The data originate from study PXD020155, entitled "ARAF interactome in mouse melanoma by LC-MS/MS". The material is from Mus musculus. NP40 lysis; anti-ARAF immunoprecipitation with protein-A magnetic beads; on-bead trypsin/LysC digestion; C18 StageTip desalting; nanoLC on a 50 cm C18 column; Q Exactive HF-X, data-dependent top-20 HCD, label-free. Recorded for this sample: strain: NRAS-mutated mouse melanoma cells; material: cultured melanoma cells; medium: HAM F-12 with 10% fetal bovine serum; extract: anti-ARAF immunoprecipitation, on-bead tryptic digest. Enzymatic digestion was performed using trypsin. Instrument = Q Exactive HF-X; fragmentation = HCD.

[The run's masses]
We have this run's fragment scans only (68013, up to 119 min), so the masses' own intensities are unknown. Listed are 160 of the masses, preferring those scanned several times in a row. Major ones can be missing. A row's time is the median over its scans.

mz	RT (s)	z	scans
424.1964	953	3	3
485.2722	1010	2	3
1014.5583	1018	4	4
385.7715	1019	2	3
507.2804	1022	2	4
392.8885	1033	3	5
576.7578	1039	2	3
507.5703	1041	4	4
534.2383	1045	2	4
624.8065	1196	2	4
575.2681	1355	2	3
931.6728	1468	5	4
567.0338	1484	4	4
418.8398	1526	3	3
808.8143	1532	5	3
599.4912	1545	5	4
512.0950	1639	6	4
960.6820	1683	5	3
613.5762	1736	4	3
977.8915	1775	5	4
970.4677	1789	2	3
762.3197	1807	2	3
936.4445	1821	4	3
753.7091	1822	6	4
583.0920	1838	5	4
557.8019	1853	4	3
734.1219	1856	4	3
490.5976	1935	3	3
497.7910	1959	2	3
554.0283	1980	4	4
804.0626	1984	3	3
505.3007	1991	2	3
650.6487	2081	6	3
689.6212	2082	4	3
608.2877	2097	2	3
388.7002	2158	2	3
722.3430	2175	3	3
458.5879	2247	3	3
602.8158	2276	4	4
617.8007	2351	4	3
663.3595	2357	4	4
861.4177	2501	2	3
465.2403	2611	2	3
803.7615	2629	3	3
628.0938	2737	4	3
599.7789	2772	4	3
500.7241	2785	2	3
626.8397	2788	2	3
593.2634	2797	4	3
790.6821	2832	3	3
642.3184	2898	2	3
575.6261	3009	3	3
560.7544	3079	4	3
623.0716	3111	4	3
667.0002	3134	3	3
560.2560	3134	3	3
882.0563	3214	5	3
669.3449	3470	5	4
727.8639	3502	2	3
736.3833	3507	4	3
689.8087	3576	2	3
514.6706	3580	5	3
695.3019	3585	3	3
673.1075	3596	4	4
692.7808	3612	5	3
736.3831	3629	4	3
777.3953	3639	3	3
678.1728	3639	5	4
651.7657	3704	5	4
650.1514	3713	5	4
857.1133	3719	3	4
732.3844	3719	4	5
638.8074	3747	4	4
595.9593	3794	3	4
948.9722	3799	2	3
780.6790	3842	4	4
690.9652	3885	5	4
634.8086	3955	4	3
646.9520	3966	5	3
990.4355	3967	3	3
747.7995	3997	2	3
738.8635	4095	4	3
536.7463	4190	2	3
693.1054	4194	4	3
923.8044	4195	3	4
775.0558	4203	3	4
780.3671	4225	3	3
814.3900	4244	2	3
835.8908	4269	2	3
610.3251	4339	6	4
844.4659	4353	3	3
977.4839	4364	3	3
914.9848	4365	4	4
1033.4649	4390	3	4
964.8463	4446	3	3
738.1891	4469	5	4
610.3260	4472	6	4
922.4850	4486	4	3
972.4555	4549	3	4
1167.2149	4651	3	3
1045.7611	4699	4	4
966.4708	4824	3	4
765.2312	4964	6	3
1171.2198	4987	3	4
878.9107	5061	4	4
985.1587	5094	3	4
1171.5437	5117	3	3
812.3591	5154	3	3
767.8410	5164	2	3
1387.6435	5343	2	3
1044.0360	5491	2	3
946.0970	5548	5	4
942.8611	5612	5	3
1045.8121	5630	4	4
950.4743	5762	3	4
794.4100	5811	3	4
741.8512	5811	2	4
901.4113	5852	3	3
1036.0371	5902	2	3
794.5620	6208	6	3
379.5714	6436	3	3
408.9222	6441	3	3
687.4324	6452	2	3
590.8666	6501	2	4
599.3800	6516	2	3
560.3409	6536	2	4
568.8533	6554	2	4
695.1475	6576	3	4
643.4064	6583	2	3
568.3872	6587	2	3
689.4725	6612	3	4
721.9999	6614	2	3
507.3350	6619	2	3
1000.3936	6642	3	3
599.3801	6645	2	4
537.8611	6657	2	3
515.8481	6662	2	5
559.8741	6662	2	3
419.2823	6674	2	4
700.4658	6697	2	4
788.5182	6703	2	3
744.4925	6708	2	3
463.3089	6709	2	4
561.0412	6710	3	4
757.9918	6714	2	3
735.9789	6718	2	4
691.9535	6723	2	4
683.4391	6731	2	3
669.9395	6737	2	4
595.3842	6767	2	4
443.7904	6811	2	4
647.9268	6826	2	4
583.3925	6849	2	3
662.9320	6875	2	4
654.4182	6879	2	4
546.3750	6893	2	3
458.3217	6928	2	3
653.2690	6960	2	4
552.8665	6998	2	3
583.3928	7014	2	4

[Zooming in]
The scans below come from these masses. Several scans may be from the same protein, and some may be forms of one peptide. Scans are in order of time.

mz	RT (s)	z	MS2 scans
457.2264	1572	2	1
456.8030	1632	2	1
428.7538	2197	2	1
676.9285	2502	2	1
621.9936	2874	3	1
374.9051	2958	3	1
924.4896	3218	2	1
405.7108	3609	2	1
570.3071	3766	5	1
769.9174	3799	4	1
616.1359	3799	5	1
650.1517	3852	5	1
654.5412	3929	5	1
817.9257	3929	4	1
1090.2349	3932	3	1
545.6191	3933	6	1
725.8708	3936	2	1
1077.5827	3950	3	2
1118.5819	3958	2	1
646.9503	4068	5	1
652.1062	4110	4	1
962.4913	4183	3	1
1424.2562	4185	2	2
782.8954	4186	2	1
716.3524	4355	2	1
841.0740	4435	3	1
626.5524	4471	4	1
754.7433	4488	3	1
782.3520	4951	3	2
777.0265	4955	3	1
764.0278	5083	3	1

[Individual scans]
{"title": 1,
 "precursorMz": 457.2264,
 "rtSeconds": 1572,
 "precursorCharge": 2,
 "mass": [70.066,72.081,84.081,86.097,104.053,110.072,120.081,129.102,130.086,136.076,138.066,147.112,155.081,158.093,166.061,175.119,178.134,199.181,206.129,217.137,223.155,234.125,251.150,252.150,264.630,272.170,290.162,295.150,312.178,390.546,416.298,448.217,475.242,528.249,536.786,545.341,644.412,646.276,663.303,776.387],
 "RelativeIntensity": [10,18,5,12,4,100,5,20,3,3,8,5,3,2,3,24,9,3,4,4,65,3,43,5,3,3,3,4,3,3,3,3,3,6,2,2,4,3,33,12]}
Peaks accounted for: 175.119 is y1 +R | 312.178 is y2 +H | 475.242 is y3 +Y | 663.303 is y5 +GM | 776.387 is y6 +L | 251.150 is b2 +HL | 158.093 is y1-NH3 | 295.150 is y2-NH3 | 646.276 is y5-NH3 | 290.162 is b3-H2O | 223.155 is a2 | 448.217 is prec-H2O++ | 86.097 is immonium L/I | 104.053 is immonium M | 110.072 is immonium H | 136.076 is immonium Y
Peptide: HLGMYHR (prob. 99%)

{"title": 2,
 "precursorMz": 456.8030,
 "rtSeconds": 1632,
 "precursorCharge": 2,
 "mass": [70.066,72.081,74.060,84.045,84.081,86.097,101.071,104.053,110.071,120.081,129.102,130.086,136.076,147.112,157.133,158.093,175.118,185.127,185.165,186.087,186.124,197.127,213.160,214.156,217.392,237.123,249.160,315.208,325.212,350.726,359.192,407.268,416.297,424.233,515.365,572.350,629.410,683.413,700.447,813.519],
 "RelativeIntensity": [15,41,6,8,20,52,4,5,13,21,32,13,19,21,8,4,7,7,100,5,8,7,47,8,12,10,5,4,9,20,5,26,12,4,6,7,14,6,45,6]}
Peaks accounted for: 147.112 is y1 +K | 416.297 is y3 +IR | 515.365 is y4 +V | 629.410 is y5 +N | 315.208 is y5++ | 700.447 is y6 +A | 350.726 is y6++ | 407.268 is y7++ +L | 213.160 is b2 +VL | 129.102 is y1-H2O | 130.086 is y1-NH3 | 683.413 is y6-NH3 | 185.165 is a2 | 157.133 is int. LA-CO | 158.093 is int. AN-CO | 185.127 is int. LA | 186.087 is int. AN | 72.081 is immonium V | 84.081 is immonium K-NH3 | 86.097 is immonium L/I
Peptide: VLANVIRK (prob. 99%)

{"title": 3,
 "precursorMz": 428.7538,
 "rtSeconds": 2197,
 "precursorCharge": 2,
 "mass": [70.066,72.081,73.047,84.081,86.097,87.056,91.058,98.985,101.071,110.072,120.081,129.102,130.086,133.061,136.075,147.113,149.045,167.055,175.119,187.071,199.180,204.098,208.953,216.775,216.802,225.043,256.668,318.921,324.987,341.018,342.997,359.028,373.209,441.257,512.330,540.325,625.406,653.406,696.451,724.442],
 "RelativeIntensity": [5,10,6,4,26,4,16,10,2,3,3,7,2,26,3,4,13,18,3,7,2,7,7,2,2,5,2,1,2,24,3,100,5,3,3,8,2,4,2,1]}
Peaks accounted for: 133.061 is y1 +N | 204.098 is y2 +A | 441.257 is b4 | 540.325 is b5 +V | 653.406 is b6 +L | 724.442 is b7 +A | 187.071 is y2-NH3 | 512.330 is a5 | 696.451 is a7 | 72.081 is immonium V | 86.097 is immonium L/I | 87.056 is immonium N
Peptide: GRLNVLAN (prob. 95%)

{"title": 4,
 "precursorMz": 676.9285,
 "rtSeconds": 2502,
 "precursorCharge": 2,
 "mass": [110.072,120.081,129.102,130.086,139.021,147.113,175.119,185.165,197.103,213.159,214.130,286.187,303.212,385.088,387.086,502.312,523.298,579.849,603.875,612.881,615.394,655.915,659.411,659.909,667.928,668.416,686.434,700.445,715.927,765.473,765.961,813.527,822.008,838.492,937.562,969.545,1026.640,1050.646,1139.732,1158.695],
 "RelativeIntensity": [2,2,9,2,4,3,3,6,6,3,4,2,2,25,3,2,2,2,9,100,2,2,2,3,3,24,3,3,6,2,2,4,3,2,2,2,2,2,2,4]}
Peaks accounted for: 147.113 is y1 +K | 303.212 is y2 +R | 700.445 is y6 | 813.527 is y7 +L | 1026.640 is y9 +NV | 1139.732 is y10 +L | 214.130 is b2 +GR | 838.492 is b8 | 937.562 is b9 +V | 1050.646 is b10 +I | 603.875 is b11++ +R | 129.102 is y1-H2O | 130.086 is y1-NH3 | 286.187 is y2-NH3 | 197.103 is b2-NH3 | 523.298 is b5-NH3 | 667.928 is prec-H2O++ | 668.416 is prec-NH3++
Peptide: GRLNVLANVIRK (prob. 99%)

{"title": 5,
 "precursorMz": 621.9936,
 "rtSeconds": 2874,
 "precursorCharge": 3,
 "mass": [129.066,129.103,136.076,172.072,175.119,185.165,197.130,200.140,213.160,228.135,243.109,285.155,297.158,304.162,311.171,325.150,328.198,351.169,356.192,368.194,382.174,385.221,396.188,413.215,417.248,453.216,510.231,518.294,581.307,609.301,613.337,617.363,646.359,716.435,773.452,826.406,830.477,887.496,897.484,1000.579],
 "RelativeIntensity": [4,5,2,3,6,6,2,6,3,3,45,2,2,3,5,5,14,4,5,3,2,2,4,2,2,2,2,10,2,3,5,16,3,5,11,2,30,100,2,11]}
Peaks accounted for: no ion series assigned
Peptide: no peptide assigned

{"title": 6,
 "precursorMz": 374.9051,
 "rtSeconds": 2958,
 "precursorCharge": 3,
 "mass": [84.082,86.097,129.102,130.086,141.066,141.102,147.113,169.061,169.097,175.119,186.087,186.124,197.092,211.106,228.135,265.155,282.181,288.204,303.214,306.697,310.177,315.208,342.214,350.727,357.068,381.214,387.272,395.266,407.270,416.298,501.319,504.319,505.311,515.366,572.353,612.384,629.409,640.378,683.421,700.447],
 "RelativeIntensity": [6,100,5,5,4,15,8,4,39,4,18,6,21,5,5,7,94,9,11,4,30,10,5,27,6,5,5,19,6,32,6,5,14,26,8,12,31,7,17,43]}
Relative to scan 2, this peptide measures about 210.10 Da heavier. The peaks in common include scan 2's y1, y3, y4, y5, y5++, y6, y6++ and y7++.
Peaks accounted for: 147.113 is y1 +K | 303.214 is y2 +R | 416.298 is y3 +I | 515.366 is y4 +V | 629.409 is y5 +N | 315.208 is y5++ | 700.447 is y6 +A | 350.727 is y6++ | 407.270 is y7++ +L | 505.311 is y9++ +N(-17.03)V | 211.106 is b2 +LN(-17.03) | 310.177 is b3 +V | 129.102 is y1-H2O | 130.086 is y1-NH3 | 612.384 is y5-NH3 | 306.697 is y5-NH3++ | 683.421 is y6-NH3 | 342.214 is y6-NH3++ | 282.181 is a3 | 169.097 is int. N(-17.03)V-CO | 186.087 is int. AN | 197.092 is int. N(-17.03)V | 381.214 is int. N(-17.03)VLA | 84.082 is immonium K-NH3 | 86.097 is immonium L/I
Peptide: LN(-17.03)VLANVIRK (prob. 60%); or something else (prob. 40%)

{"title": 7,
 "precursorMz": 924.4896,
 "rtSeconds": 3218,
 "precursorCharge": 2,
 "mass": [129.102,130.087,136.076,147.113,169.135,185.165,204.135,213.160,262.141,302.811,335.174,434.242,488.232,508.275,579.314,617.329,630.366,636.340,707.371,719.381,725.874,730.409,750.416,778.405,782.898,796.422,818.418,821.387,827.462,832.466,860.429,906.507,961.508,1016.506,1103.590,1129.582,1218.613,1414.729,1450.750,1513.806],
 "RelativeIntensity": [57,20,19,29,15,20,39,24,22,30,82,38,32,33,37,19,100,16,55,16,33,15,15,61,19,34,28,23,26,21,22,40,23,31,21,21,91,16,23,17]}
Peaks accounted for: 147.113 is y1 +K | 204.135 is y2 +G | 335.174 is y3 +M | 434.242 is y4 +V | 630.366 is y6 +PV | 1016.506 is y10 | 1129.582 is y11 +L | 1450.750 is y14 +PSH | 725.874 is y14++ | 782.898 is y15++ +N | 818.418 is y16++ +A | 213.160 is b2 +LV | 719.381 is b7 | 832.466 is b8 +L | 961.508 is b9 +E | 1103.590 is b11 +AA | 1218.613 is b12 +D | 1414.729 is b14 +PV | 1513.806 is b15 +V | 129.102 is y1-H2O | 130.087 is y1-NH3 | 185.165 is a2
Peptide: LVANPSHLEAADPVVMGK (prob. 99%)

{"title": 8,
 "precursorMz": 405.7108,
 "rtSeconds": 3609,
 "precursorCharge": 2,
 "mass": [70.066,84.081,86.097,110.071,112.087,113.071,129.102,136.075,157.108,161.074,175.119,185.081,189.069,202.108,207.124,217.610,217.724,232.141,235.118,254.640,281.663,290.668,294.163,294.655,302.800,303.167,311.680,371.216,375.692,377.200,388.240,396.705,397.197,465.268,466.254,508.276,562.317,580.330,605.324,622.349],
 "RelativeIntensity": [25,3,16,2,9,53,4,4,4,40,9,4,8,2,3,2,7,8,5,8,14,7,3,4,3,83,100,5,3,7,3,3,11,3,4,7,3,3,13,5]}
Peaks accounted for: 175.119 is y1 +R | 232.141 is y2 +G | 388.240 is y3 +R | 622.349 is y5 +PH | 311.680 is y5++ | 377.200 is y6++ +M | 189.069 is b2 +GM | 157.108 is y1-H2O | 371.216 is y3-NH3 | 508.276 is y4-NH3 | 254.640 is y4-NH3++ | 605.324 is y5-NH3 | 303.167 is y5-NH3++ | 161.074 is a2 | 396.705 is prec-H2O++ | 397.197 is prec-NH3++ | 207.124 is int. PH-CO | 235.118 is int. PH | 70.066 is immonium P | 110.071 is immonium H | 112.087 is immonium R-NH3
Peptide: GMPHRGR (prob. 98%)

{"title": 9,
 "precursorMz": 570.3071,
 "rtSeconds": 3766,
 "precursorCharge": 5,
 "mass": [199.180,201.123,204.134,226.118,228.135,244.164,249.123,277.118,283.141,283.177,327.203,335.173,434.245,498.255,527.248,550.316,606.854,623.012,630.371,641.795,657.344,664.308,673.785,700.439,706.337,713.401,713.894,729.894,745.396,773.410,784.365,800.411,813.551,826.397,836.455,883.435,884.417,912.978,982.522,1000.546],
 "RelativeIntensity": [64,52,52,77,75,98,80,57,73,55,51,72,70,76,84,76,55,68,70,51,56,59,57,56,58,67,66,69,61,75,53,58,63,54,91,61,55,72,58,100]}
Relative to scan 7, this peptide measures about 999.53 Da heavier. Recurring here: scan 7's y2, y3, y4 and y6.
Peaks accounted for: 204.134 is y2 +GK | 335.173 is y3 +M | 434.245 is y4 +V | 630.371 is y6 +PV | 745.396 is y7 +D | 201.123 is b2 +VT | 1000.546 is b9 | 606.854 is b11++ +LV | 982.522 is b9-H2O | 283.141 is int. ANP
Peptide: VTDRNITLSLVANPSHLEAADPVVMGK (prob. 90%)

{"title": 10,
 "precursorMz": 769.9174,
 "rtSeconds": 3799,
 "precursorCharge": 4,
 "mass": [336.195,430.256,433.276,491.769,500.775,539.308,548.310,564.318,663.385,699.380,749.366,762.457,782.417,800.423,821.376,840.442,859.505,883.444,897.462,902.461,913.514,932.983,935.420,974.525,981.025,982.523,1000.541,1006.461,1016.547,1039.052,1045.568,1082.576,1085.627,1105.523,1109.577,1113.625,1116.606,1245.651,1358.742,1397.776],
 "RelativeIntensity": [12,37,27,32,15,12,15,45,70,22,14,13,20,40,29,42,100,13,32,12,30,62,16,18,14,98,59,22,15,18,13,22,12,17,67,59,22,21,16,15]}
Relative to scan 9, this peptide measures about 229.14 Da heavier. Shared peaks include that scan's b9. Moved by the same mass: scan 9's y2 to 433.276 (y4 here), y3 to 564.318 (y5 here), y4 to 663.385 (y6 here), y6 to 859.505 (y8 here), y7 to 974.525 (y9 here).
Peaks accounted for: 433.276 is y4 | 564.318 is y5 +M | 663.385 is y6 +V | 762.457 is y7 +V | 859.505 is y8 +P | 430.256 is y8++ | 974.525 is y9 +D | 1045.568 is y10 +A | 1116.606 is y11 +A | 1245.651 is y12 +E | 1358.742 is y13 +L | 840.442 is y16++ +PSH | 897.462 is y17++ +N | 932.983 is y18++ +A | 982.523 is y19++ +V | 1039.052 is y20++ +L | 1082.576 is y21++ +S | 699.380 is b6 | 800.423 is b7 +T | 913.514 is b8 +L | 1000.541 is b9 +S | 500.775 is b9++ | 1113.625 is b10 +L | 1397.776 is b13 +VAN | 981.025 is b18++ | 1016.547 is b19++ +A | 1109.577 is b21++ +AD | 782.417 is b7-H2O | 491.769 is b9-H2O++ | 548.310 is b10-H2O++ | 1085.627 is a10
Peptide: VTDRNITLSLVANPSHLEAADPVVMGKTK (prob. 99%)

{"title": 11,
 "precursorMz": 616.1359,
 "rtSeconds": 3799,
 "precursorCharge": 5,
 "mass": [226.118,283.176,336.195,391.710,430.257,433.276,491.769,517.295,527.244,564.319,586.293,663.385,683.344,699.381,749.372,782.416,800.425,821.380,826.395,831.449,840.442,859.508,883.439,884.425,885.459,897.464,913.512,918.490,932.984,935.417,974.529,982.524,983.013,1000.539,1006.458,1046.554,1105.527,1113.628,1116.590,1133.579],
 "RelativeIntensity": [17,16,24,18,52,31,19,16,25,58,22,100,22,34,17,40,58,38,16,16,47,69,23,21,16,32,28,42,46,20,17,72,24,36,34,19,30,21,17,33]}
Same neutral mass as scan 10, at another charge and at about the same time. The peaks in common include scan 10's y6, y8, y8++, y9, y16++, y17++, y18++ and y19++.
Peaks accounted for: 433.276 is y4 | 564.319 is y5 +M | 663.385 is y6 +V | 859.508 is y8 +PV | 430.257 is y8++ | 974.529 is y9 +D | 840.442 is y16++ | 897.464 is y17++ +N | 932.984 is y18++ +A | 982.524 is y19++ +V | 586.293 is b5 | 699.381 is b6 +I | 800.425 is b7 +T | 913.512 is b8 +L | 1000.539 is b9 +S | 1113.628 is b10 +L | 782.416 is b7-H2O | 391.710 is b7-H2O++ | 491.769 is b9-H2O++
Peptide: VTDRNITLSLVANPSHLEAADPVVMGKTK (prob. 99%)

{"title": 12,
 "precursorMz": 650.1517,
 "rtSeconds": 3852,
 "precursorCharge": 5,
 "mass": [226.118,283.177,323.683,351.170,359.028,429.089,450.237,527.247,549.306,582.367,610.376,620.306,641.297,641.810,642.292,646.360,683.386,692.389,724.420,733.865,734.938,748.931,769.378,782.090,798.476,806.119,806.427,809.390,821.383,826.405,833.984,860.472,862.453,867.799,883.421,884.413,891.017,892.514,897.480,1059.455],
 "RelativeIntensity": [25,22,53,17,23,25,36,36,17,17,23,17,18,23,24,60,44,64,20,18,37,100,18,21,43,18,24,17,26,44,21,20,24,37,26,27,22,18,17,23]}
Peaks accounted for: 351.170 is y3 +M(+15.99)GK | 450.237 is y4 +V | 549.306 is y5 +V | 646.360 is y6 +P | 323.683 is y6++ | 733.865 is y14++ | 826.405 is y16++ +AN | 692.389 is b12++ | 748.931 is b13++ +L | 833.984 is b15++ +VA | 891.017 is b16++ +N | 782.090 is b21+++ | 867.799 is b24+++ +AAD | 683.386 is b12-H2O++
Peptide: INRVTDRNITLSLVANPSHLEAADPVVM(+15.99)GK (prob. 90%)

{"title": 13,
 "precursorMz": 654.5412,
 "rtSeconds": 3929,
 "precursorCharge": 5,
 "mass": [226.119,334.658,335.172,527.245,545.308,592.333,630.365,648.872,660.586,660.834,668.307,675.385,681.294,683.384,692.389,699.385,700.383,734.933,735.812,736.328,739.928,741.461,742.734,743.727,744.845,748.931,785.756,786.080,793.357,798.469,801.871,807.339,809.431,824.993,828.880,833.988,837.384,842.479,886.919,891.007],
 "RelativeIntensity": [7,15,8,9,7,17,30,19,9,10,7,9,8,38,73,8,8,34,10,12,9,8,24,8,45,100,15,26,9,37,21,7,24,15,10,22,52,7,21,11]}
Peaks accounted for: 335.172 is y3 +MGK | 630.365 is y6 +PVV | 744.845 is y14++ | 801.871 is y15++ +N | 837.384 is y16++ +A | 886.919 is y17++ +V | 699.385 is b6 | 592.333 is b10++ | 648.872 is b11++ +L | 692.389 is b12++ +S | 748.931 is b13++ +L | 798.469 is b14++ +V | 833.988 is b15++ +A | 891.007 is b16++ +N | 736.328 is y14-NH3++ | 793.357 is y15-NH3++ | 828.880 is y16-NH3++ | 683.384 is b12-H2O++ | 739.928 is b13-H2O++
Peptide: INRVTDRNITLSLVANPSHLEAADPVVMGK + a calcium ion in place of two protons (+37.947 Da) (site open) (prob. 40%); or something else (prob. 60%)

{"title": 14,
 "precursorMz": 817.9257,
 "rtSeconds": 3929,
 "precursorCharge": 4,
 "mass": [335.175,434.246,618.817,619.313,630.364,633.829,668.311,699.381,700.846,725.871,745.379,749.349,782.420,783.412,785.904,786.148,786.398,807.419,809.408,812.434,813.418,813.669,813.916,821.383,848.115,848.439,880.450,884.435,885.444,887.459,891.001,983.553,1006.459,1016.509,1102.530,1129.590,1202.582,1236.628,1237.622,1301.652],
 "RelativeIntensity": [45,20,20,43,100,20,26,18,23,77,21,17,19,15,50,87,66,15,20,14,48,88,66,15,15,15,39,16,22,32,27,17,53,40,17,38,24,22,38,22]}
Peaks accounted for: no ion series assigned
Peptide: no confident match

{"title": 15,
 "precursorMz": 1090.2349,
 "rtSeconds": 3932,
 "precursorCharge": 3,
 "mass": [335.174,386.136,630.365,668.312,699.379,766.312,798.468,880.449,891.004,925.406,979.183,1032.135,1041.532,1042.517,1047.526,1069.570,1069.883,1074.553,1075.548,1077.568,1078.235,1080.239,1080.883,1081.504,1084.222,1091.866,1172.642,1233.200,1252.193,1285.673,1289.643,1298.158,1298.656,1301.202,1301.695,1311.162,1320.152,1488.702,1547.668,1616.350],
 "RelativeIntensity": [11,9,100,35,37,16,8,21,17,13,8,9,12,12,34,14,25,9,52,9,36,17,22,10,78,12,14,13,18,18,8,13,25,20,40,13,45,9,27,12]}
Peaks accounted for: 335.174 is y3 +MGK | 630.365 is y6 +PVV | 925.406 is y9 +AAD(+37.96) | 1488.702 is y14 | 1285.673 is y24++ | 699.379 is b6 | 798.468 is b14++ | 891.004 is b16++ +AN | 1172.642 is b21++ | 1320.152 is b24++ +AAD(+37.96) | 766.312 is y7-NH3 | 1311.162 is b24-H2O++ | 1084.222 is prec-H2O+++
Peptide: INRVTDRNITLSLVANPSHLEAADPVVMGK with a potassium ion in place of a proton (+37.956 Da) (unlocalised) (prob. 40%); or something else (prob. 60%)

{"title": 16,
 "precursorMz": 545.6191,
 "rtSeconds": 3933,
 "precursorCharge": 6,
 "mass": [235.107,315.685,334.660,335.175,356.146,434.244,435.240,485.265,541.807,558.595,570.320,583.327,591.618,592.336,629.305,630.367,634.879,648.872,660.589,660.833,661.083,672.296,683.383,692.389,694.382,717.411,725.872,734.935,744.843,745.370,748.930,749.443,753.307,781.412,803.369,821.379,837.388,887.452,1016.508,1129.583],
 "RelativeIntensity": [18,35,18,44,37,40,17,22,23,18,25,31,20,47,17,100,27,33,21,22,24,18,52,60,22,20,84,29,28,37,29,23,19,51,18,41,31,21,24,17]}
Peaks accounted for: no ion series assigned
Peptide: unidentified

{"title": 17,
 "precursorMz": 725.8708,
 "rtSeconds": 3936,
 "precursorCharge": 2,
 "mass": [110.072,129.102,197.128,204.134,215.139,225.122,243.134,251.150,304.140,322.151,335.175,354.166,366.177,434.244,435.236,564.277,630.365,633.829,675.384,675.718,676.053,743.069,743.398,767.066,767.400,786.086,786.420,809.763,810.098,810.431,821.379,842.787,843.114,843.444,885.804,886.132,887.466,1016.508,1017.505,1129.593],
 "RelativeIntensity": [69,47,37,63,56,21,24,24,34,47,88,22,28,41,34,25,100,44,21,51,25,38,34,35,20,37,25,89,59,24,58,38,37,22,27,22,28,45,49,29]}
Against scan 7, this peptide measures about 397.24 Da lighter. The peaks in common include that scan's y2, y3, y4, y6, y10 and y11. Shifted by that mass: that scan's b7 to 322.151 (b3 here), b8 to 435.236 (b4 here), b9 to 564.277 (b5 here), b12 to 821.379 (b8 here), b14 to 1017.505 (b10 here).
Peaks accounted for: 204.134 is y2 +GK | 335.175 is y3 +M | 434.244 is y4 +V | 630.365 is y6 +PV | 887.466 is y9 +AAD | 1016.508 is y10 +E | 1129.593 is y11 +L | 633.829 is y12++ +H | 322.151 is b3 +PSH | 435.236 is b4 +L | 564.277 is b5 +E | 821.379 is b8 +AAD | 1017.505 is b10 +PV | 129.102 is y1-H2O | 304.140 is b3-H2O | 197.128 is int. PV | 215.139 is int. LE-CO | 225.122 is int. LE-H2O | 243.134 is int. LE | 251.150 is int. HL | 110.072 is immonium H
Peptide: PSHLEAADPVVMGK (prob. 99%)

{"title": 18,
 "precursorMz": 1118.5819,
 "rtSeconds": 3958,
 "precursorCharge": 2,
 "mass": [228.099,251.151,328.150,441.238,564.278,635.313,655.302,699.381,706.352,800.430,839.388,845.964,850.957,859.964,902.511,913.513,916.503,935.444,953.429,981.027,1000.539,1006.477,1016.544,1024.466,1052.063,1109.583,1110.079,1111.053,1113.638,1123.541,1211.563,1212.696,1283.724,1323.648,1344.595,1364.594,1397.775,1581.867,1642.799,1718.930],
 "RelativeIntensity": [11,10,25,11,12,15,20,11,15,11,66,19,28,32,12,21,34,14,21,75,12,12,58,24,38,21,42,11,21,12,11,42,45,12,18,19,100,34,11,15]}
Compared with scan 10, the neutral mass is about 840.49 Da lighter. Shared peaks include that scan's b6, b7, b8, b9, b10, b13, b18++ and b19++.
Peaks accounted for: 655.302 is y6 | 839.388 is y8 +PS | 953.429 is y9 +N | 1024.466 is y10 +A | 1123.541 is y11 +V | 1323.648 is y13 +SL | 699.381 is b6 | 800.430 is b7 +T | 913.513 is b8 +L | 1000.539 is b9 +S | 1113.638 is b10 +L | 1212.696 is b11 +V | 1283.724 is b12 +A | 1397.775 is b13 +N | 1581.867 is b15 +PS | 1718.930 is b16 +H | 859.964 is b16++ | 916.503 is b17++ +L | 981.027 is b18++ +E | 1016.544 is b19++ +A | 1052.063 is b20++ +A | 1006.477 is y10-H2O | 850.957 is b16-H2O++ | 1109.583 is prec-H2O++ | 1110.079 is prec-NH3++ | 251.151 is int. HL | 564.278 is int. PSHLE | 635.313 is int. PSHLEA
Peptide: VTDRNITLSLVANPSHLEAAD (prob. 99%)

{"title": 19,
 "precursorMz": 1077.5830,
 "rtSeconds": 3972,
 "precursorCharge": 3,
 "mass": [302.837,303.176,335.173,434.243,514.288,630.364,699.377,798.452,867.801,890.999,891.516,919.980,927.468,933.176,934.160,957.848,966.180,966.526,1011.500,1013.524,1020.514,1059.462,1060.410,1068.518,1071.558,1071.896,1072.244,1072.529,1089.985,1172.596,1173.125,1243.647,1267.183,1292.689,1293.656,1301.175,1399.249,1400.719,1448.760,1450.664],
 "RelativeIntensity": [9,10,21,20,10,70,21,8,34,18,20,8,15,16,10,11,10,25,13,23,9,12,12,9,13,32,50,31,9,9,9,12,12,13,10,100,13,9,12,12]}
Against scan 12, this peptide measures about 15.99 Da lighter. Shared peaks include that scan's b16++. Shifted by that mass: that scan's y3 to 335.173, y4 to 434.243, y6 to 630.364.
Peaks accounted for: 335.173 is y3 +MGK | 434.243 is y4 +V | 630.364 is y6 +PV | 699.377 is b6 | 798.452 is b14++ | 890.999 is b16++ +AN | 1301.175 is b24++ | 1399.249 is b26++ +PV | 1448.760 is b27++ +V | 1292.689 is b24-NH3++ | 1071.558 is prec-H2O+++ | 1071.896 is prec-NH3+++
Peptide: INRVTDRNITLSLVANPSHLEAADPVVMGK (prob. 60%); or something else (prob. 40%)

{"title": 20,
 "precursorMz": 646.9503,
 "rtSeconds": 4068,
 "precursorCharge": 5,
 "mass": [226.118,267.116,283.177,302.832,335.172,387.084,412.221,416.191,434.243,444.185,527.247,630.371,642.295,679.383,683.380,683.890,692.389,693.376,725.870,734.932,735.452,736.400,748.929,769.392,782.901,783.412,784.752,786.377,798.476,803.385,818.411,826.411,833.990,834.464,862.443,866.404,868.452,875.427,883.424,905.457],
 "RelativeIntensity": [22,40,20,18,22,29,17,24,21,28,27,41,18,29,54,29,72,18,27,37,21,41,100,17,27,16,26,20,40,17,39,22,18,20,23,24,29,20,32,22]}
Relative to scan 12, this peptide measures about 16.01 Da lighter. Recurring here: scan 12's b12++, b13++ and b15++. Moved by the same mass, divided by the ion's charge: scan 12's y3 to 335.172, y14++ to 725.870, y16++ to 818.411.
Peaks accounted for: 335.172 is y3 +MGK | 434.243 is y4 +V | 630.371 is y6 +PV | 725.870 is y14++ | 782.901 is y15++ +N | 818.411 is y16++ +A | 683.380 is y20+++ | 692.389 is b12++ | 748.929 is b13++ +L | 798.476 is b14++ +V | 833.990 is b15++ +A
Peptide: INRVTDRNITLSLVANPSHLEAADPVVMGK (prob. 90%)

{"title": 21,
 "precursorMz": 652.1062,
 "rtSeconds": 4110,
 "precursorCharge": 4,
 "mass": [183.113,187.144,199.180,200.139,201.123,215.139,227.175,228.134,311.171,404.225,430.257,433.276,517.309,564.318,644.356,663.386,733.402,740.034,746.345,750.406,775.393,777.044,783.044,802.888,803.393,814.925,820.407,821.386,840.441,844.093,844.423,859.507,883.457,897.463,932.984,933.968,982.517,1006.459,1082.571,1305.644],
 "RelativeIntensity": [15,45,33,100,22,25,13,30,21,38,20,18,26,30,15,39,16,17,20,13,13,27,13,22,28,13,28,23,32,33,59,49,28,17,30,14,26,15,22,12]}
Against scan 10, the neutral mass is about 471.24 Da lighter. The peaks in common include scan 10's y6, y8, y8++, y16++, y17++, y18++, y19++ and y21++. Moved by the same mass: scan 10's b6 to 228.134 (b2 here).
Peaks accounted for: 433.276 is y4 | 564.318 is y5 +M | 663.386 is y6 +V | 859.507 is y8 +PV | 430.257 is y8++ | 840.441 is y16++ | 897.463 is y17++ +N | 932.984 is y18++ +A | 982.517 is y19++ +V | 1082.571 is y21++ +SL | 228.134 is b2 +NI | 311.171 is b3-H2O | 200.139 is a2 | 183.113 is int. LS-H2O | 187.144 is int. IT-CO | 201.123 is int. LS | 215.139 is int. IT
Peptide: NITLSLVANPSHLEAADPVVMGKTK (prob. 90%)

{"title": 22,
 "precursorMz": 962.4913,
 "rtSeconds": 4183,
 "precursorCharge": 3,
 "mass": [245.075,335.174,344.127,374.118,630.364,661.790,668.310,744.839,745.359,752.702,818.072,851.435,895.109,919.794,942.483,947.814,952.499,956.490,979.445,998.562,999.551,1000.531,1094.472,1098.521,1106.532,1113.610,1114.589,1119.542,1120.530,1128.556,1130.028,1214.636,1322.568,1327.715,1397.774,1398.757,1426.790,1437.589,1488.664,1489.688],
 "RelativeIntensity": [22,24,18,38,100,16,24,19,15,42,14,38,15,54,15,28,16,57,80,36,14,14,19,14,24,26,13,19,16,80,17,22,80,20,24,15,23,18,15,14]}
Peaks accounted for: 335.174 is y3 +MGK | 630.364 is y6 +PVV | 1488.664 is y14 | 744.839 is y14++ | 1000.531 is b9 | 1113.610 is b10 +L | 1397.774 is b13 +VAN | 1128.556 is b21++ | 851.435 is b16-NH3++ | 1119.542 is b21-H2O++ | 956.490 is prec-H2O+++
Peptide: VTDRNITLSLVANPSHLEAADPVVMGK, carrying a potassium ion in place of a proton (+37.956 Da) at an undetermined site (prob. 40%); or something else (prob. 60%)

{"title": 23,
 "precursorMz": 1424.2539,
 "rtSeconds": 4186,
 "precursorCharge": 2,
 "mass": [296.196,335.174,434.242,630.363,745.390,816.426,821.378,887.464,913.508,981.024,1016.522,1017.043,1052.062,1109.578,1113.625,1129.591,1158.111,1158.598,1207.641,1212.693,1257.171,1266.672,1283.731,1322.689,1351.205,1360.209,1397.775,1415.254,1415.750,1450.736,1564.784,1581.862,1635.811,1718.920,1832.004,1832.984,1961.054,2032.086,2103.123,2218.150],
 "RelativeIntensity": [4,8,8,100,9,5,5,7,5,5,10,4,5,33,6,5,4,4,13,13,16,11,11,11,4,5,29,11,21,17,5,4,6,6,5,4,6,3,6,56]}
The same neutral mass as scan 9, in a different charge state, but 7 min later. The peaks in common include scan 9's y3, y4, y6 and y7.
Peaks accounted for: 335.174 is y3 +MGK | 434.242 is y4 +V | 630.363 is y6 +PV | 745.390 is y7 +D | 816.426 is y8 +A | 887.464 is y9 +A | 1129.591 is y11 +LE | 1450.736 is y14 +PSH | 1564.784 is y15 +N | 1635.811 is y16 +A | 913.508 is b8 | 1113.625 is b10 +SL | 1212.693 is b11 +V | 1283.731 is b12 +A | 1397.775 is b13 +N | 1581.862 is b15 +PS | 1718.920 is b16 +H | 1832.004 is b17 +L | 1961.054 is b18 +E | 981.024 is b18++ | 2032.086 is b19 +A | 2103.123 is b20 +A | 1052.062 is b20++ | 2218.150 is b21 +D | 1109.578 is b21++ | 1158.111 is b22++ +P | 1207.641 is b23++ +V | 1257.171 is b24++ +V | 1322.689 is b25++ +M | 1351.205 is b26++ +G | 1415.254 is prec-H2O++ | 1415.750 is prec-NH3++ | 296.196 is int. PVV
Peptide: VTDRNITLSLVANPSHLEAADPVVMGK (prob. 99%)

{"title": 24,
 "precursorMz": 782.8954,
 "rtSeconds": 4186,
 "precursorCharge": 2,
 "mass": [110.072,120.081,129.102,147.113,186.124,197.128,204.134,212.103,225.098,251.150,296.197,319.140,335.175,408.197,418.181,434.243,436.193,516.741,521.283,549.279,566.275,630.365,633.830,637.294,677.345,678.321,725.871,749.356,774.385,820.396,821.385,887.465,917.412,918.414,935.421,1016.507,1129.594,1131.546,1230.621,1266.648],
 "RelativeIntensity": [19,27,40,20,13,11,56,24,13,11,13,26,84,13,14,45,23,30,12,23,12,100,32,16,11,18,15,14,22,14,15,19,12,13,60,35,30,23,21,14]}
Compared with scan 17, this peptide measures about 114.05 Da heavier. Shared peaks include that scan's y2, y3, y4, y6, y9, y10, y11 and y12++. Shifted by that mass: that scan's b3 to 436.193 (b4 here), b4 to 549.279 (b5 here), b5 to 678.321 (b6 here), b8 to 935.421 (b9 here), b10 to 1131.546 (b11 here).
Peaks accounted for: 147.113 is y1 +K | 204.134 is y2 +G | 335.175 is y3 +M | 434.243 is y4 +V | 630.365 is y6 +PV | 887.465 is y9 +AAD | 1016.507 is y10 +E | 1129.594 is y11 +L | 1266.648 is y12 +H | 633.830 is y12++ | 677.345 is y13++ +S | 725.871 is y14++ +P | 212.103 is b2 +NP | 436.193 is b4 +SH | 549.279 is b5 +L | 678.321 is b6 +E | 749.356 is b7 +A | 820.396 is b8 +A | 935.421 is b9 +D | 516.741 is b10++ +P | 1131.546 is b11 +V | 566.275 is b11++ | 1230.621 is b12 +V | 129.102 is y1-H2O | 186.124 is y2-H2O | 418.181 is b4-H2O | 917.412 is b9-H2O | 408.197 is a4 | 521.283 is a5 | 774.385 is prec-NH3++ | 197.128 is int. PV | 225.098 is int. SH | 251.150 is int. HL | 296.197 is int. PVV | 110.072 is immonium H | 918.414 is b9-H2O iso1
Peptide: NPSHLEAADPVVMGK (prob. 99%)

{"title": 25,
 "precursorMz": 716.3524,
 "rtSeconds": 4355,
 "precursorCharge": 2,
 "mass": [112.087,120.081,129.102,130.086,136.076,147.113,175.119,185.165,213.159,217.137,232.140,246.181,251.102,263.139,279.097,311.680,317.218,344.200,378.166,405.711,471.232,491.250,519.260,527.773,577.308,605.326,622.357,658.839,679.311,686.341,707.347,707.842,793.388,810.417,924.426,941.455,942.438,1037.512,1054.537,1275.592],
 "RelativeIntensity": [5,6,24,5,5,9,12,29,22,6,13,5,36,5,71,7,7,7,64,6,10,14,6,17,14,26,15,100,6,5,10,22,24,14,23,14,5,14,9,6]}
Compared with scan 8, this peptide measures about 621.28 Da heavier. Shared peaks include scan 8's y1, y2 and y5.
Peaks accounted for: 175.119 is y1 +R | 232.140 is y2 +G | 622.357 is y5 +PHR | 810.417 is y7 +GM | 405.711 is y7++ | 941.455 is y8 +M | 471.232 is y8++ | 1054.537 is y9 +I | 527.773 is y9++ | 577.308 is y10++ +V | 658.839 is y11++ +Y | 279.097 is b2 +DY | 378.166 is b3 +V | 491.250 is b4 +I | 679.311 is b6 +MG | 605.326 is y5-NH3 | 793.388 is y7-NH3 | 924.426 is y8-NH3 | 1037.512 is y9-NH3 | 519.260 is y9-NH3++ | 251.102 is a2 | 707.347 is prec-H2O++ | 707.842 is prec-NH3++ | 185.165 is int. VI-CO | 213.159 is int. VI | 263.139 is int. YV | 344.200 is int. VIM | 112.087 is immonium R-NH3 | 136.076 is immonium Y
Peptide: DYVIMGMPHRGR (prob. 99%)

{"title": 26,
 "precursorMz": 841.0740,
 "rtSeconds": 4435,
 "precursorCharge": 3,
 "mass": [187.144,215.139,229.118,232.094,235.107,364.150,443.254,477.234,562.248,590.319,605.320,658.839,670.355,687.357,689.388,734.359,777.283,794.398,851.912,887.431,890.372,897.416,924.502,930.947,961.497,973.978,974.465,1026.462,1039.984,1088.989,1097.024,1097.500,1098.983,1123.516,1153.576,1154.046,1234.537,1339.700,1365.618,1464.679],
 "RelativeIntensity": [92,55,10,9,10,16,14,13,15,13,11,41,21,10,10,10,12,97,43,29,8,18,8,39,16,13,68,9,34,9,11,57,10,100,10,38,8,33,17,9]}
Peaks accounted for: 658.839 is y11++ | 794.398 is y14++ +GVD | 851.912 is y15++ +N(+0.98) | 887.431 is y16++ +A | 930.947 is y17++ +S | 974.465 is y18++ +S | 1039.984 is y19++ +M | 1097.500 is y20++ +D | 1154.046 is y21++ +I | 215.139 is b2 +TI | 443.254 is b4 +ID | 605.320 is y5-NH3 | 1088.989 is y20-NH3++ | 187.144 is a2 | 229.118 is int. ID | 477.234 is int. VDYV
Peptide: TIIDMSSAN(+0.98)GVDYVIMGMPHRGR (prob. 90%)

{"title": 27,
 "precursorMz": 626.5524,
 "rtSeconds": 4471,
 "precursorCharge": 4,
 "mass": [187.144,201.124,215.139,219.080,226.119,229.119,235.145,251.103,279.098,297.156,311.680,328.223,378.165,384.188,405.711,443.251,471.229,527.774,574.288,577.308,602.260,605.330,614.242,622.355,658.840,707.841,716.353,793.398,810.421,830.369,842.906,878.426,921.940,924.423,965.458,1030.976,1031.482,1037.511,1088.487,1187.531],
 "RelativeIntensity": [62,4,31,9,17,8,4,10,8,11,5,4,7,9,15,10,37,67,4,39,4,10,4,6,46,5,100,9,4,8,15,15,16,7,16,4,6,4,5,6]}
Against scan 26, the neutral mass is about 18.02 Da lighter. Recurring here: scan 26's b2, b4 and y11++. Shifted by that mass, divided by the ion's charge: scan 26's y15++ to 842.906, y16++ to 878.426, y17++ to 921.940, y18++ to 965.458, y19++ to 1030.976.
Peaks accounted for: 622.355 is y5 | 311.680 is y5++ | 810.421 is y7 +GM | 405.711 is y7++ | 471.229 is y8++ +M | 527.774 is y9++ +I | 577.308 is y10++ +V | 658.840 is y11++ +Y | 716.353 is y12++ +D | 842.906 is y15++ +N(-17.03)GV | 878.426 is y16++ +A | 921.940 is y17++ +S | 965.458 is y18++ +S | 1030.976 is y19++ +M | 1088.487 is y20++ +D | 215.139 is b2 +TI | 328.223 is b3 +I | 443.251 is b4 +D | 574.288 is b5 +M | 1187.531 is b12 | 605.330 is y5-NH3 | 924.423 is y8-NH3 | 1037.511 is y9-NH3 | 707.841 is y12-NH3++ | 187.144 is a2 | 201.124 is int. ID-CO | 219.080 is int. MS | 229.119 is int. ID | 251.103 is int. DY-CO | 279.098 is int. DY | 378.165 is int. VDY | 1031.482 is y19++ iso1
Peptide: TIIDMSSAN(-17.03)GVDYVIMGMPHRGR (prob. 70%); or something else (prob. 30%)

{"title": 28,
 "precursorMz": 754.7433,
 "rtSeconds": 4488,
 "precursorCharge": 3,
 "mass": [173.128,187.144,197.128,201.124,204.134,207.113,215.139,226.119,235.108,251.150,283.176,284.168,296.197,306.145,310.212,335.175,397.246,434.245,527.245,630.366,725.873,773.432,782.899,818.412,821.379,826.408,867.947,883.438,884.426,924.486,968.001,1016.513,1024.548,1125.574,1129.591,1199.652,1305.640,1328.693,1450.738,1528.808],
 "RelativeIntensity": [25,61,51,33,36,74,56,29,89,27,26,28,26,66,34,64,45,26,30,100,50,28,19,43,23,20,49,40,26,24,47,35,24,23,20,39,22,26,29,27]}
Compared with scan 7, this peptide measures about 414.24 Da heavier. The peaks in common include scan 7's y4, y6, y10, y11, y14, y14++, y15++ and y16++.
Peaks accounted for: 204.134 is y2 +GK | 335.175 is y3 +M | 434.245 is y4 +V | 630.366 is y6 +PV | 1016.513 is y10 | 1129.591 is y11 +L | 1450.738 is y14 +PSH | 725.873 is y14++ | 782.899 is y15++ +N | 818.412 is y16++ +A | 867.947 is y17++ +V | 924.486 is y18++ +L | 968.001 is y19++ +S | 1024.548 is y20++ +L | 215.139 is b2 +IT | 197.128 is b2-H2O | 310.212 is b3-H2O | 397.246 is b4-H2O | 187.144 is a2 | 173.128 is int. LS-CO | 201.124 is int. LS | 251.150 is int. HL | 296.197 is int. PVV
Peptide: ITLSLVANPSHLEAADPVVMGK (prob. 99%)

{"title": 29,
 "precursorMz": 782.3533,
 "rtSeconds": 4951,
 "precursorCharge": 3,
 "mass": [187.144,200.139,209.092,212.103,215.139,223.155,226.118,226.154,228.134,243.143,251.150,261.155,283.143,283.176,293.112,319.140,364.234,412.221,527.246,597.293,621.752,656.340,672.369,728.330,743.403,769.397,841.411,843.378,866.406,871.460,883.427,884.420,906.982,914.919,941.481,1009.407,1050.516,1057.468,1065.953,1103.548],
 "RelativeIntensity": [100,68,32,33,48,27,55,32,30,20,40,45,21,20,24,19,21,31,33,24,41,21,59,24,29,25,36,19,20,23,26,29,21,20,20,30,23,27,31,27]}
Peaks accounted for: 597.293 is y5 | 728.330 is y6 +M | 841.411 is y7 +I | 1103.548 is y9 +YV | 1009.407 is y18++ | 1065.953 is y19++ +I | 215.139 is b2 +TI | 187.144 is a2
Peptide: TIIDMSSANGVDYVIMGMPHR with a potassium ion in place of a proton (+37.956 Da) (unlocalised) (prob. 40%); or something else (prob. 60%)

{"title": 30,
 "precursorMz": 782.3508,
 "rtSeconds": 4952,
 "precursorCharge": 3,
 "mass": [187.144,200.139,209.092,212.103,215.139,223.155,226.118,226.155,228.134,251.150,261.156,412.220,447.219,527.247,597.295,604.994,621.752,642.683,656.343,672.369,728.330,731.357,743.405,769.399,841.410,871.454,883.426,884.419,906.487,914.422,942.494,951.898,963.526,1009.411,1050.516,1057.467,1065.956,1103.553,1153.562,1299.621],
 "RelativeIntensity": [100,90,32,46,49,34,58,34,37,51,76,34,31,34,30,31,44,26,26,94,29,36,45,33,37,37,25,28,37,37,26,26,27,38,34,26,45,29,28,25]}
Peaks accounted for: 597.295 is y5 | 728.330 is y6 +M | 841.410 is y7 +I | 1103.553 is y9 +YV | 951.898 is y17++ | 1009.411 is y18++ +D | 1065.956 is y19++ +I | 215.139 is b2 +TI | 187.144 is a2
Peptide: TIIDMSSANGVDYVIMGMPHR with a calcium ion in place of two protons (+37.947 Da) (unlocalised) (prob. 40%); or something else (prob. 60%)

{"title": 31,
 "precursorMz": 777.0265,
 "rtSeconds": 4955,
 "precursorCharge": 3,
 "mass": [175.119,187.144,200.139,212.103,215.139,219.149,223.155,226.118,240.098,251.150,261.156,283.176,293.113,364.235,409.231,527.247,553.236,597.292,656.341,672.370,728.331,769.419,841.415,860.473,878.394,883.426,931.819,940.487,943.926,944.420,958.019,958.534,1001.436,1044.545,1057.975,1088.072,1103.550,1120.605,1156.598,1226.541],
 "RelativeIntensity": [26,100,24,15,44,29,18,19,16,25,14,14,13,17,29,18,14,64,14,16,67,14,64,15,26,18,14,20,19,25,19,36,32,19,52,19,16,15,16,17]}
Compared with scan 26, the neutral mass is about 192.14 Da lighter. The peaks in common include scan 26's b2. Shifted by that mass, divided by the ion's charge: that scan's y18++ to 878.394 (y16++ here), y19++ to 943.926 (y17++ here), y20++ to 1001.436 (y18++ here), y21++ to 1057.975 (y19++ here).
Peaks accounted for: 175.119 is y1 +R | 409.231 is y3 +PH | 597.292 is y5 +GM | 728.331 is y6 +M | 841.415 is y7 +I | 940.487 is y8 +V | 1103.550 is y9 +Y | 878.394 is y16++ | 943.926 is y17++ +M | 1001.436 is y18++ +D | 1057.975 is y19++ +I | 215.139 is b2 +TI | 1226.541 is b12 | 187.144 is a2 | 944.420 is y17++ iso1
Peptide: TIIDMSSANGVDYVIMGMPHR with a sodium ion in place of a proton (+21.982 Da); the site is not settled (prob. 90%)

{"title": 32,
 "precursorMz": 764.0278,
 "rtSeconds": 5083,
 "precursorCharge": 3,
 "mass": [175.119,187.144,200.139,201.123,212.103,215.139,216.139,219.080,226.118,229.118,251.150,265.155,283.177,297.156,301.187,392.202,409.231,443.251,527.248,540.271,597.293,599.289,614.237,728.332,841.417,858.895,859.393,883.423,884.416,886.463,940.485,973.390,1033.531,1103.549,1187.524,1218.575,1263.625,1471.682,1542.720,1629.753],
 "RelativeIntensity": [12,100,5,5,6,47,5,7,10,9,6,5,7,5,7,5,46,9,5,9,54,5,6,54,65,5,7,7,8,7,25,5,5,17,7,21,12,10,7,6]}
Against scan 31, this peptide measures about 39.00 Da lighter. Shared peaks include that scan's b2, y1, y3, y5, y6, y7, y8 and y9. Moved by the same mass, divided by the ion's charge: that scan's b12 to 1187.524, y16++ to 858.895.
Peaks accounted for: 175.119 is y1 +R | 409.231 is y3 +PH | 540.271 is y4 +M | 597.293 is y5 +G | 728.332 is y6 +M | 841.417 is y7 +I | 940.485 is y8 +V | 1103.549 is y9 +Y | 1218.575 is y10 +D | 1471.682 is y13 +N(-17.03)GV | 1542.720 is y14 +A | 1629.753 is y15 +S | 858.895 is y16++ +S | 215.139 is b2 +TI | 443.251 is b4 +ID | 1187.524 is b12 | 392.202 is y3-NH3 | 187.144 is a2 | 201.123 is int. ID-CO | 219.080 is int. MS | 229.118 is int. ID | 859.393 is y16++ iso1
Peptide: TIIDMSSAN(-17.03)GVDYVIMGMPHR (prob. 70%); or something else (prob. 30%)

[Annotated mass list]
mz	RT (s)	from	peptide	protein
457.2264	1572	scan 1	HLGMYHR	Ogdh
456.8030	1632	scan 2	VLANVIRK	Ogdh
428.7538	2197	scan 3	GRLNVLAN	Ogdh
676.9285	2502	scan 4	GRLNVLANVIRK	Ogdh
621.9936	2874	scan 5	no label	-
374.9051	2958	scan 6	LN(-17.03)VLANVIRK (uncertain)	Ogdh, if the peptide is right
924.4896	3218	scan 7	LVANPSHLEAADPVVMGK	Ogdh
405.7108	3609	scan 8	GMPHRGR	Ogdh (or a close relative)
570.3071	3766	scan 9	VTDRNITLSLVANPSHLEAADPVVMGK	Ogdh
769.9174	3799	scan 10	VTDRNITLSLVANPSHLEAADPVVMGKTK	Ogdh
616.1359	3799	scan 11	VTDRNITLSLVANPSHLEAADPVVMGKTK	Ogdh
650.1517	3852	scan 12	INRVTDRNITLSLVANPSHLEAADPVVM(+15.99)GK	Ogdh
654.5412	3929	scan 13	INRVTDRNITLSLVANPSHLEAADPVVMGK with a calcium ion in place of two protons (+37.947 Da); the site is not settled (only a guess)	Ogdh, if the peptide is right
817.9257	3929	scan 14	no label	-
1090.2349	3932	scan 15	INRVTDRNITLSLVANPSHLEAADPVVMGK with a potassium ion in place of a proton (+37.956 Da); the site is not settled (only a guess)	Ogdh, if the peptide is right
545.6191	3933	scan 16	no label	-
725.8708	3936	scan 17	PSHLEAADPVVMGK	Ogdh
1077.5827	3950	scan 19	INRVTDRNITLSLVANPSHLEAADPVVMGK (uncertain)	Ogdh, if the peptide is right
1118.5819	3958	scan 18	VTDRNITLSLVANPSHLEAAD	Ogdh
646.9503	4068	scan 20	INRVTDRNITLSLVANPSHLEAADPVVMGK	Ogdh
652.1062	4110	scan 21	NITLSLVANPSHLEAADPVVMGKTK	Ogdh
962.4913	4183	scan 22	VTDRNITLSLVANPSHLEAADPVVMGK plus a potassium ion in place of a proton (+37.956 Da), site not determined (only a guess)	Ogdh, if the peptide is right
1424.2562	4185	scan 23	VTDRNITLSLVANPSHLEAADPVVMGK	Ogdh
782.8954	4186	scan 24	NPSHLEAADPVVMGK	Ogdh
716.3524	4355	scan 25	DYVIMGMPHRGR	Ogdh
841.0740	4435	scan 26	TIIDMSSAN(+0.98)GVDYVIMGMPHRGR	Ogdh
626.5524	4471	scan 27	TIIDMSSAN(-17.03)GVDYVIMGMPHRGR (uncertain)	Ogdh, if the peptide is right
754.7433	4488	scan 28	ITLSLVANPSHLEAADPVVMGK	Ogdh
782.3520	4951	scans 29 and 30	TIIDMSSANGVDYVIMGMPHR plus a calcium ion in place of two protons (+37.947 Da), site not determined (only a guess)	Ogdh, if the peptide is right
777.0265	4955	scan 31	TIIDMSSANGVDYVIMGMPHR, carrying a sodium ion in place of a proton (+21.982 Da) at an undetermined site	Ogdh
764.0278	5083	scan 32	TIIDMSSAN(-17.03)GVDYVIMGMPHR (uncertain)	Ogdh, if the peptide is right

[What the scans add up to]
- Scans 1, 2, 3, 4, 7, 8, 9, 10, 11, 12, 17, 18, 20, 21, 23, 24, 25, 26, 28 and 31: 17 peptides of 2-oxoglutarate dehydrogenase complex component E1 (Ogdh, Q60597). These scans cover residues 292-324, 350-356 and 358-389 of its 1023 residues. 1 of the peptides could also come from a close relative. Scans 6, 13, 15, 19, 22, 27, 29, 30 and 32 may belong here too.